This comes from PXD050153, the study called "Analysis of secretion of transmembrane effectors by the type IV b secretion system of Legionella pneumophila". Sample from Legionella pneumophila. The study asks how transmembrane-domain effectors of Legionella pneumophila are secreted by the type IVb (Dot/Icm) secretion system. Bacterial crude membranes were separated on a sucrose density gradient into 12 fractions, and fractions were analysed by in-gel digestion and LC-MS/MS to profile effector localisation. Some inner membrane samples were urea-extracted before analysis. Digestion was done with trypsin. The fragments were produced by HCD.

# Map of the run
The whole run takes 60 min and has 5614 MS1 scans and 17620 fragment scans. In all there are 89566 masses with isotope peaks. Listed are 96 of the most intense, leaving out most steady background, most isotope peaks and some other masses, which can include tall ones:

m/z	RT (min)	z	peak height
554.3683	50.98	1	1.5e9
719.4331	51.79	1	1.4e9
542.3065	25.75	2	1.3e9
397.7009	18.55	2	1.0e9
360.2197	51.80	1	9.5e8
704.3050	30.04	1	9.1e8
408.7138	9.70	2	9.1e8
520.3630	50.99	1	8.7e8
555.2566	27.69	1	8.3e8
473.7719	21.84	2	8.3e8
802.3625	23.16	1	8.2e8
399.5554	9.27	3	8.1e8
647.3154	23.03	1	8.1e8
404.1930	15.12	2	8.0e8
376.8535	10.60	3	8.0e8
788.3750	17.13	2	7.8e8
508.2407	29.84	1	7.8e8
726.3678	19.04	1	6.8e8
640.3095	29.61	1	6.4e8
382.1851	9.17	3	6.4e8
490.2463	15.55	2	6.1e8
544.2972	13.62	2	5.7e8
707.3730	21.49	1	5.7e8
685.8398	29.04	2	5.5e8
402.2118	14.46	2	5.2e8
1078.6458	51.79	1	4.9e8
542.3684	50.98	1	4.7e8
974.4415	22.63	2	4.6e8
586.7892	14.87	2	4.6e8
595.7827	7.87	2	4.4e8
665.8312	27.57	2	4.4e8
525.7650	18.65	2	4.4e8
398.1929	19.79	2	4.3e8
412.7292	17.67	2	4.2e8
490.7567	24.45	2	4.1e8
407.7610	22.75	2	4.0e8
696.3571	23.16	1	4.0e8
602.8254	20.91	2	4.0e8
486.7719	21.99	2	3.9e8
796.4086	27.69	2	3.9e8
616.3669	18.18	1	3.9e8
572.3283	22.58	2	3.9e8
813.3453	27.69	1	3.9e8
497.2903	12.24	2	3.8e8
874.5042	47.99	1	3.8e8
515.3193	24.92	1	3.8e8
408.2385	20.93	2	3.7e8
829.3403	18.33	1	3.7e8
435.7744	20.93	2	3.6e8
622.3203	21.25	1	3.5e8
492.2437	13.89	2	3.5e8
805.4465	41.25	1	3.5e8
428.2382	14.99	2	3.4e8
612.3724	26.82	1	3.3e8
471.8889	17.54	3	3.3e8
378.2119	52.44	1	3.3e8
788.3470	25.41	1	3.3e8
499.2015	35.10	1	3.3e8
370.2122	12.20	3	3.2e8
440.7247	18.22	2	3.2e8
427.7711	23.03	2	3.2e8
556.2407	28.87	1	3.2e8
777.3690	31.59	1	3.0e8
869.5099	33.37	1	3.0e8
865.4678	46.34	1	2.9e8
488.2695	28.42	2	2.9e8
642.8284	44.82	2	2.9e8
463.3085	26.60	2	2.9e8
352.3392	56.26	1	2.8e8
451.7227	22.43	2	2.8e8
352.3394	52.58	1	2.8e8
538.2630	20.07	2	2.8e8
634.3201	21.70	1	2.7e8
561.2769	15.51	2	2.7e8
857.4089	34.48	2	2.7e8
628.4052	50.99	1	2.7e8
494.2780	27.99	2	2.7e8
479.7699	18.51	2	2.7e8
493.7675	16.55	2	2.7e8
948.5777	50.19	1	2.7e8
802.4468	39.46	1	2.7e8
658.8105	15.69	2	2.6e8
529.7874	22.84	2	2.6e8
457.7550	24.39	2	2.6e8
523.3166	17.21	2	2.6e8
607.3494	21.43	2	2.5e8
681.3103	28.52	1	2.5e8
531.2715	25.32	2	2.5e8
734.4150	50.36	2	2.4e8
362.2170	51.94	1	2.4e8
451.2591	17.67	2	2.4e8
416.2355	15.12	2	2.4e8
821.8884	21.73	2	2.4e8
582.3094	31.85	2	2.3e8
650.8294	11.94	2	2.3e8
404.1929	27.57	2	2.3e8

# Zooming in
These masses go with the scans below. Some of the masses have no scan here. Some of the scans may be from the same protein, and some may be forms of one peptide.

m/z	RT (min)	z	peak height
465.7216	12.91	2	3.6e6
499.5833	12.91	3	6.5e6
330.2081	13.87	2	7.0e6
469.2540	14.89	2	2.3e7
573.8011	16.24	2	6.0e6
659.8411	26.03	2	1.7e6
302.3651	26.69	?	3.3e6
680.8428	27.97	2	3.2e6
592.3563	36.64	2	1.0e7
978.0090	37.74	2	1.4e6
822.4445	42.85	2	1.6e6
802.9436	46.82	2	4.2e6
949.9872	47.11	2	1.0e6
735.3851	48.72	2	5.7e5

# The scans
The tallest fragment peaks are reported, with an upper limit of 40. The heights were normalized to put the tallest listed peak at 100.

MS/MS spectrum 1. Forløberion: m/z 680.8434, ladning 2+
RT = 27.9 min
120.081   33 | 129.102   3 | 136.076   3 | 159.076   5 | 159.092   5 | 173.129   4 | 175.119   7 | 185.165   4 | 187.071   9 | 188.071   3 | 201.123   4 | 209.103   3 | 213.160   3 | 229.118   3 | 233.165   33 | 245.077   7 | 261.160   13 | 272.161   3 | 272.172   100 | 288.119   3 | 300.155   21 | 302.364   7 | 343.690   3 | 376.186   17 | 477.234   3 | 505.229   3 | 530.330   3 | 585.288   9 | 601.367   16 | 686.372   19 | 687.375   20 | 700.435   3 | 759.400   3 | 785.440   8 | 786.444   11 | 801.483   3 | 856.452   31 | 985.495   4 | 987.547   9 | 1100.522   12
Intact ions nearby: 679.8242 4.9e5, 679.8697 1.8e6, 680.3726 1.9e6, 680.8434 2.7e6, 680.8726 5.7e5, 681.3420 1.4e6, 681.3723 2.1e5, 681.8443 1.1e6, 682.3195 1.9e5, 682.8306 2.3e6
Fragment ions: 175.119 -> y1, 272.172 -> y2, 759.400 -> y7, 856.452 -> y8, 985.495 -> y9, 1100.522 -> y10, 261.160 -> b2, 376.186 -> b3, 505.229 -> b4, 233.165 -> a2, 477.234 -> a4, 159.076 -> int(TG), 201.123 -> int(LD-CO), 229.118 -> int(LD), 245.077 -> int(DE), 272.161 -> int(TGL), 300.155 -> int(PTT), 585.288 -> int(PTTGLD), 120.081 -> F immonium
Proposed sequence: FLDEPTTGLDPR (prob. 0.99)
Protein: ATP-binding cassette domain-containing protein (JBJ86_09740, A0AAN5T110)

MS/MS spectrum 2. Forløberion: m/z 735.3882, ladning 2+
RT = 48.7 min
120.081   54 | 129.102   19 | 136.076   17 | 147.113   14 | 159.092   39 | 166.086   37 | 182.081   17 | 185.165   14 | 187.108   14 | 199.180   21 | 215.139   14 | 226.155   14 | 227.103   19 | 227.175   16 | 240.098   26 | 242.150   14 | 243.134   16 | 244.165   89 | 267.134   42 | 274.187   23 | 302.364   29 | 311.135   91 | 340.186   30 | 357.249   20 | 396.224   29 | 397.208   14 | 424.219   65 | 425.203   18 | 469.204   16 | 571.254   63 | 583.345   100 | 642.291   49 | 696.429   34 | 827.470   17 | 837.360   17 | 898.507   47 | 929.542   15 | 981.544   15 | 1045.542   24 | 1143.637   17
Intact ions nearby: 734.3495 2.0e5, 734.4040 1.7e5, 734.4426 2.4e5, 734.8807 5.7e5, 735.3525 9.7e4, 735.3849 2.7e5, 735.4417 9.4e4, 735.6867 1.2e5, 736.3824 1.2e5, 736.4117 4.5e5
Fragment ions: nothing assigned
Proposed sequence: not identified

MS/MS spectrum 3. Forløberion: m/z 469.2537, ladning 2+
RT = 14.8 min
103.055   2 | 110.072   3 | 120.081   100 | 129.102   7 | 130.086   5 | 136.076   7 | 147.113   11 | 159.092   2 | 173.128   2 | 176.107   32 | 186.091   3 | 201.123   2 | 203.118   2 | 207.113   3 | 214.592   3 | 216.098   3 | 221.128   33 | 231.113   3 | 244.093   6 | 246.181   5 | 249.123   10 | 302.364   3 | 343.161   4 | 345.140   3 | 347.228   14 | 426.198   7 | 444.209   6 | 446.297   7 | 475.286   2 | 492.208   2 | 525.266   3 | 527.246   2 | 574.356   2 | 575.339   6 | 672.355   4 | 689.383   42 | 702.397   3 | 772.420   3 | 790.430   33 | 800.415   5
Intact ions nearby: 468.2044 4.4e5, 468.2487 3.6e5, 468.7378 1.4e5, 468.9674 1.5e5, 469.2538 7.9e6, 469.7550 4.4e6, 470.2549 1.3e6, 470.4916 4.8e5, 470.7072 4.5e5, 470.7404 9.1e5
Fragment ions: 147.113 -> y1, 246.181 -> y2, 347.228 -> y3, 446.297 -> y4, 575.339 -> y5, 689.383 -> y6, 790.430 -> y7, 249.123 -> b2, 492.208 -> b4, 129.102 -> y1-H2O, 130.086 -> y1-NH3, 672.355 -> y6-NH3, 772.420 -> y7-H2O, 231.113 -> b2-H2O, 221.128 -> a2, 173.128 -> int(VT-CO), 201.123 -> int(VT), 216.098 -> int(TN), 244.093 -> int(NE), 343.161 -> int(NEV), 345.140 -> int(TNE), 444.209 -> int(TNEV), 120.081 -> F immonium
Proposed sequence: FTNEVTVK (prob. 0.99)
Protein: Cyclic nucleotide-binding domain-containing protein (JBK99_02075, A0A4V1ZI48)

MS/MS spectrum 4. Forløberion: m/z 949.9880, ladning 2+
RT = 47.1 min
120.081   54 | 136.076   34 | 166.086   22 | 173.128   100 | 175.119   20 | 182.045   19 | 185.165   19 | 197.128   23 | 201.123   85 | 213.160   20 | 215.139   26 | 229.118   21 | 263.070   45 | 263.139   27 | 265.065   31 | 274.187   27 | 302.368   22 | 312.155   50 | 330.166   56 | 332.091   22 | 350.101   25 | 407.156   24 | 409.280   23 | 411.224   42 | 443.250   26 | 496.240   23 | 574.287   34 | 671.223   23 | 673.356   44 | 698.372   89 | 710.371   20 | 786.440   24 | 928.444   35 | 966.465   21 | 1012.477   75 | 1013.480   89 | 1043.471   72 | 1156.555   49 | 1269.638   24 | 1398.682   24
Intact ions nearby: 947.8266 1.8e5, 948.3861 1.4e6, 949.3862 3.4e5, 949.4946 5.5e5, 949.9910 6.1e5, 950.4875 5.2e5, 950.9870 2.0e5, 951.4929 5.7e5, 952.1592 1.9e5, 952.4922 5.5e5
Fragment ions: nothing assigned
Proposed sequence: none found

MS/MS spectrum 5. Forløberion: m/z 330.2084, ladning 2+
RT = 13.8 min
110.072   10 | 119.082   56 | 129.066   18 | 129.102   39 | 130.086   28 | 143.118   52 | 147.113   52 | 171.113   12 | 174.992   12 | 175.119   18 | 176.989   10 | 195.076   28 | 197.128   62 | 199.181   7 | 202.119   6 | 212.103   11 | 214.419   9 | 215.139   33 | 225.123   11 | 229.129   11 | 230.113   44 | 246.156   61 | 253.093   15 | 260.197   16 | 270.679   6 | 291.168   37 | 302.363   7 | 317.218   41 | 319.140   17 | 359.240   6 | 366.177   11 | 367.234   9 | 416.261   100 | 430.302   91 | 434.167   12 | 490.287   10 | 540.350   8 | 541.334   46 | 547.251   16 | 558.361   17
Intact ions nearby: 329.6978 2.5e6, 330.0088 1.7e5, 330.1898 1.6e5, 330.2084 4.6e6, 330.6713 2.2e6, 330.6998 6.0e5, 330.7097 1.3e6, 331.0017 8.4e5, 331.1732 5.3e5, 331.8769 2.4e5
Fragment ions: 147.113 -> y1, 260.197 -> y2, 317.218 -> y3, 430.302 -> y4, 129.066 -> b2, 230.113 -> b3, 129.102 -> y1-H2O, 130.086 -> y1-NH3, 212.103 -> b3-H2O, 202.119 -> a3
Proposed sequence: AGTLGIK (prob. 0.98)
Protein: a variant or close relative of Copper-translocating P-type ATPase (JBJ86_02735, A0AAN5PH97)

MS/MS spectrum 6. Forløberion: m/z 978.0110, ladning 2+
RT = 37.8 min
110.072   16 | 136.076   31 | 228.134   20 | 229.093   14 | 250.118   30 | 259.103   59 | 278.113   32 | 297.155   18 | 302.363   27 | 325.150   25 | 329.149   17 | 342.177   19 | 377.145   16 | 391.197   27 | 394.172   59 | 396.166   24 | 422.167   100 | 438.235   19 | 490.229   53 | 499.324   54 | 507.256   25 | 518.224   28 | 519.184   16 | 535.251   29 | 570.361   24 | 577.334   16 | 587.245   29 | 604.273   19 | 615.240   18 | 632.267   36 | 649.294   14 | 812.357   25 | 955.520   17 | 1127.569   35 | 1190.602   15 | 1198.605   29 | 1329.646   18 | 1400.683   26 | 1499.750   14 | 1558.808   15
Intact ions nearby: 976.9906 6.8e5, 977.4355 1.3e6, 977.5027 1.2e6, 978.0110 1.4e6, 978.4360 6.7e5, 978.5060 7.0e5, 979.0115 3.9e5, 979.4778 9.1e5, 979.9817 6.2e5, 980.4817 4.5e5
Fragment ions: 499.324 -> y5, 570.361 -> y6, 955.520 -> y10, 1127.569 -> y12, 1198.605 -> y13, 1329.646 -> y14, 1400.683 -> y15, 1499.750 -> y16, 229.093 -> b3, 342.177 -> b4, 325.150 -> b4-NH3, 438.235 -> b5-NH3
Proposed sequence: GNGLIVAMAGDGVNDAPALAK at M+1 (prob. 0.98)
Protein: Copper-translocating P-type ATPase (JBJ86_02735, A0AAN5PH97)

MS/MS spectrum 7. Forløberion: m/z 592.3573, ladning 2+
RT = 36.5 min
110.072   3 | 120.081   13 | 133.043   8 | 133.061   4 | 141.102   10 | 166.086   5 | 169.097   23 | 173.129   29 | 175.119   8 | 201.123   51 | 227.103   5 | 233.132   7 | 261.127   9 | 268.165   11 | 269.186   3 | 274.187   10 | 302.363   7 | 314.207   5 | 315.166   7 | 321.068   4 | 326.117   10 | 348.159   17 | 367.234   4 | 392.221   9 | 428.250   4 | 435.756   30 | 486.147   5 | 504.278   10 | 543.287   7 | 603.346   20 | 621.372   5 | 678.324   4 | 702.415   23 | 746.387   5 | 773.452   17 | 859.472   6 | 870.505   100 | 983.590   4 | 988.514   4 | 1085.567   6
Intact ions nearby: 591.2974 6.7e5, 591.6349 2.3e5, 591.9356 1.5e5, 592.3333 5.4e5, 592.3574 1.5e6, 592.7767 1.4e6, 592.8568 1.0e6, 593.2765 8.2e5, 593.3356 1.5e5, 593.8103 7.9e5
Fragment ions: 175.119 -> y1, 274.187 -> y2, 773.452 -> y7, 870.505 -> y8, 435.756 -> y8(2+), 983.590 -> y9, 201.123 -> b2, 314.207 -> b3, 173.129 -> a2
Proposed sequence: SLLPTLGDLVR (prob. 0.75)
Protein: HIT domain-containing protein (O6C86_13560, A0AAP3HFE5), if the peptide is right

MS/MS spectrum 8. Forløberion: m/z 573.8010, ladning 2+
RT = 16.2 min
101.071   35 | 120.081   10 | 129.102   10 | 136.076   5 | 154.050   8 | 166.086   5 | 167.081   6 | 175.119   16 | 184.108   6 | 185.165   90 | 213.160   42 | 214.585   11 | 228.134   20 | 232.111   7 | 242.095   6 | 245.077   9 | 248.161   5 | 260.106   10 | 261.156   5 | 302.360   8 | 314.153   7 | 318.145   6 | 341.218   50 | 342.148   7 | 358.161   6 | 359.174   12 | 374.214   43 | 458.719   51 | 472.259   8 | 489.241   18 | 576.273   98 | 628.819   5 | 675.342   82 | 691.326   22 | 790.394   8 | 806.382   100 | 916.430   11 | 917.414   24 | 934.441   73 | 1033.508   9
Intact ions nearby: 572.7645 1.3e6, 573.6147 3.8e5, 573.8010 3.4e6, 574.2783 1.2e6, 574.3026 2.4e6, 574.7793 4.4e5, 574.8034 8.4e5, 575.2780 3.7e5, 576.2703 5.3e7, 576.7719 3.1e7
Fragment ions: 175.119 -> y1, 374.214 -> y3, 489.241 -> y4, 576.273 -> y5, 675.342 -> y6, 806.382 -> y7, 934.441 -> y8, 1033.508 -> y9, 213.160 -> b2, 341.218 -> b3, 472.259 -> b4, 916.430 -> y8-H2O, 917.414 -> y8-NH3, 458.719 -> y8-H2O(2+), 185.165 -> a2, 228.134 -> int(VQ), 232.111 -> int(QM-CO), 260.106 -> int(QM), 359.174 -> int(VQM), 101.071 -> Q immonium
Proposed sequence: IVQMVSDAQR (prob. 0.99)
Protein: Copper-translocating P-type ATPase (JBJ86_02735, A0AAN5PH97)

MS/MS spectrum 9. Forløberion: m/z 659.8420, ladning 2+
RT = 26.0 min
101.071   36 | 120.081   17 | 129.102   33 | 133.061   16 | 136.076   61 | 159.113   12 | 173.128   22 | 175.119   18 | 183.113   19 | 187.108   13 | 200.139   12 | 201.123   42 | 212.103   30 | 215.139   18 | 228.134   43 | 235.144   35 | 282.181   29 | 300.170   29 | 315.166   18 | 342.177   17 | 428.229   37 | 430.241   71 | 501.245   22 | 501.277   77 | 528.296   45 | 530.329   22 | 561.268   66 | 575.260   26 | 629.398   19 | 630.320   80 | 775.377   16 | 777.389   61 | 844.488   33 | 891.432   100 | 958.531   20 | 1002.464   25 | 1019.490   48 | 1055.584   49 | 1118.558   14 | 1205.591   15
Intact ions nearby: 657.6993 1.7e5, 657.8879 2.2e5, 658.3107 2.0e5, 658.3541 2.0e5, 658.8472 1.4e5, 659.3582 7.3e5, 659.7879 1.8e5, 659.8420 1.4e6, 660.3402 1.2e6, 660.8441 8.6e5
Fragment ions: 175.119 -> y1, 430.241 -> y4, 501.277 -> y5, 630.320 -> y6, 777.389 -> y7, 891.432 -> y8, 1019.490 -> y9, 1118.558 -> y10, 1205.591 -> y11, 201.123 -> b2, 1002.464 -> y9-NH3, 501.245 -> y9-H2O(2+), 183.113 -> b2-H2O, 282.181 -> b3-H2O, 173.128 -> a2, 159.113 -> int(SV-CO), 187.108 -> int(SV), 200.139 -> int(VQ-CO), 228.134 -> int(VQ), 315.166 -> int(SVQ), 342.177 -> int(VQN), 101.071 -> Q immonium, 120.081 -> F immonium
Proposed sequence: ISVQNFEAPTGR (prob. 0.99)
Protein: Copper-translocating P-type ATPase (JBJ86_02735, A0AAN5PH97)

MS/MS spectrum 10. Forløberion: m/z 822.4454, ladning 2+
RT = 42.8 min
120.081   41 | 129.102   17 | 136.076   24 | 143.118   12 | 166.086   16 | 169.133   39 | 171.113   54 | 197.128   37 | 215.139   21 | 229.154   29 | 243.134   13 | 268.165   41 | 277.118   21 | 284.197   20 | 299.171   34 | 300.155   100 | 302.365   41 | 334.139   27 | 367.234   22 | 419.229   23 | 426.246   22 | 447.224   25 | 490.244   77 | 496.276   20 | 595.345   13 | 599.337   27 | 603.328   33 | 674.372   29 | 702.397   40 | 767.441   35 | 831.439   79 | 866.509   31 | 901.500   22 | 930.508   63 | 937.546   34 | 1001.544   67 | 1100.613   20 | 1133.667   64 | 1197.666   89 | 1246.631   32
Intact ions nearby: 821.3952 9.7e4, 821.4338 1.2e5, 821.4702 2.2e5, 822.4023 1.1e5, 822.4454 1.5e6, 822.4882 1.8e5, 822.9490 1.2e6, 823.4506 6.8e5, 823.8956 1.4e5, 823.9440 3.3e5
Fragment ions: 490.244 -> y4, 603.328 -> y5, 702.397 -> y6, 831.439 -> y7, 930.508 -> y8, 1001.544 -> y9, 1100.613 -> y10, 1197.666 -> y11, 599.337 -> y11(2+), 171.113 -> b2, 300.155 -> b3, 447.224 -> b4, 426.246 -> y4-CH4SO, 767.441 -> y7-CH4SO, 866.509 -> y8-CH4SO, 937.546 -> y9-CH4SO, 1133.667 -> y11-CH4SO, 143.118 -> a2, 419.229 -> a4, 169.133 -> int(PV-CO), 197.128 -> int(PV), 268.165 -> int(PVA), 277.118 -> int(EF), 334.139 -> int(GEF), 367.234 -> int(PVAV), 496.276 -> int(PVAVE), 595.345 -> int(PVAVEV), 120.081 -> F immonium
Proposed sequence: LGEFPVAVEVIPM[Oxidation]AR (prob. 0.99)
Protein: Ribose-5-phosphate isomerase A (rpiA, Q5ZZB7)

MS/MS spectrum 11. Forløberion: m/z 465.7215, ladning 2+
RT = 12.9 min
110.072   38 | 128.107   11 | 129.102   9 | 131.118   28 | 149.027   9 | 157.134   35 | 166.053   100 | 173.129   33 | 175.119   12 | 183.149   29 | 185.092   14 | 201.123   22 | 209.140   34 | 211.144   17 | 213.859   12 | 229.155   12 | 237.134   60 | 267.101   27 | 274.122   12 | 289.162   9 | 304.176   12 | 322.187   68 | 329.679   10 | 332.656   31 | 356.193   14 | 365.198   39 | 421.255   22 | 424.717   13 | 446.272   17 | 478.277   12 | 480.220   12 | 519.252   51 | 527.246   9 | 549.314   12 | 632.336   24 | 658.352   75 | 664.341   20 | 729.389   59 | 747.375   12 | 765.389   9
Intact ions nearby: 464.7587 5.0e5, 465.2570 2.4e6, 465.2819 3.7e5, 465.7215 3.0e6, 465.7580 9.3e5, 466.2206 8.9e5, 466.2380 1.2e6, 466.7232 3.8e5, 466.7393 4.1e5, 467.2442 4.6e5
Fragment ions: 166.053 -> y1, 267.101 -> y2, 322.187 -> b3, 421.255 -> b4, 478.277 -> b5, 549.314 -> b6, 664.341 -> b7, 765.389 -> b8, 304.176 -> b3-H2O, 747.375 -> b8-H2O, 157.134 -> a2, 110.072 -> H immonium
Proposed sequence: ALHVGADTM[Oxidation] (prob. 0.99)
Protein: Copper-translocating P-type ATPase (JBJ86_02735, A0AAN5PH97)

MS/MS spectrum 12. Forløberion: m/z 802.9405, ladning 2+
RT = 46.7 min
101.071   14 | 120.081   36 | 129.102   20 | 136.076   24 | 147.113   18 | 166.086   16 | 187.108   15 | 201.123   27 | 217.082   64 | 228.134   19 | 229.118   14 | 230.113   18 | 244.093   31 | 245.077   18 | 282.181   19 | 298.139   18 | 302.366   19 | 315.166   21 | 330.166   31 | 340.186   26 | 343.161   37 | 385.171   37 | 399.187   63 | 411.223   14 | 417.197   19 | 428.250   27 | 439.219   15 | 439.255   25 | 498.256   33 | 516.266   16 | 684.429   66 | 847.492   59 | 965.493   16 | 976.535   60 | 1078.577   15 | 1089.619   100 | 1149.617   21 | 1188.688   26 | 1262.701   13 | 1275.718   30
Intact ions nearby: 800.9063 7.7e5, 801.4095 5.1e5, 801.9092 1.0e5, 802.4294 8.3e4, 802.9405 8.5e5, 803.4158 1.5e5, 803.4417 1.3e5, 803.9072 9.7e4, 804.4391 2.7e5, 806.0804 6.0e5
Fragment ions: 147.113 -> y1, 684.429 -> y6, 847.492 -> y7, 976.535 -> y8, 1089.619 -> y9, 1188.688 -> y10, 1275.718 -> y11, 217.082 -> b2, 330.166 -> b3, 417.197 -> b4, 516.266 -> b5, 129.102 -> y1-H2O, 399.187 -> b4-H2O, 498.256 -> b5-H2O, 187.108 -> int(SV), 201.123 -> int(LS), 229.118 -> int(DL), 340.186 -> int(PLE), 439.255 -> int(PLEV), 136.076 -> Y immonium
Proposed sequence: TDLSVIEYPLEVVK (prob. 0.99)
Protein: Cyclic nucleotide-binding domain-containing protein (JBK99_02075, A0A4V1ZI48)

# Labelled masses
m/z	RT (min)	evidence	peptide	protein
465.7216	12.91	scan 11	ALHVGADTM[Oxidation]	Copper-translocating P-type ATPase (A0AAN5PH97)
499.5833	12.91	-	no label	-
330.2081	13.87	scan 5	AGTLGIK	a variant or close relative of Copper-translocating P-type ATPase (A0AAN5PH97)
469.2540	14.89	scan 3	FTNEVTVK	Cyclic nucleotide-binding domain-containing protein (A0A4V1ZI48)
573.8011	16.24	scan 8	IVQMVSDAQR	Copper-translocating P-type ATPase (A0AAN5PH97)
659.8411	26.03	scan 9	ISVQNFEAPTGR	Copper-translocating P-type ATPase (A0AAN5PH97)
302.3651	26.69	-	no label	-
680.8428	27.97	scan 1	FLDEPTTGLDPR	ATP-binding cassette domain-containing protein (A0AAN5T110)
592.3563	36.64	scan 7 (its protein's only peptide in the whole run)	SLLPTLGDLVR (uncertain)	HIT domain-containing protein (A0AAP3HFE5), if the peptide is right (rests on one peptide)
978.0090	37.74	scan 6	GNGLIVAMAGDGVNDAPALAK at M+1	Copper-translocating P-type ATPase (A0AAN5PH97)
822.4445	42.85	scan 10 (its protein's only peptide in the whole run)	LGEFPVAVEVIPM[Oxidation]AR	rpiA (rests on one peptide)
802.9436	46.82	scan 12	TDLSVIEYPLEVVK	Cyclic nucleotide-binding domain-containing protein (A0A4V1ZI48)
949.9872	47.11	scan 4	no label	-
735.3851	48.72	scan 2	no label	-

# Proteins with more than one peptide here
- Scans 3 and 12: 2 peptides of Cyclic nucleotide-binding domain-containing protein (JBK99_02075, A0A4V1ZI48). These scans cover residues 130-143 and 166-173 of its 412 residues.
- Scans 5, 6, 8, 9 and 11: 5 peptides of Copper-translocating P-type ATPase (JBJ86_02735, A0AAN5PH97) or of its close relatives.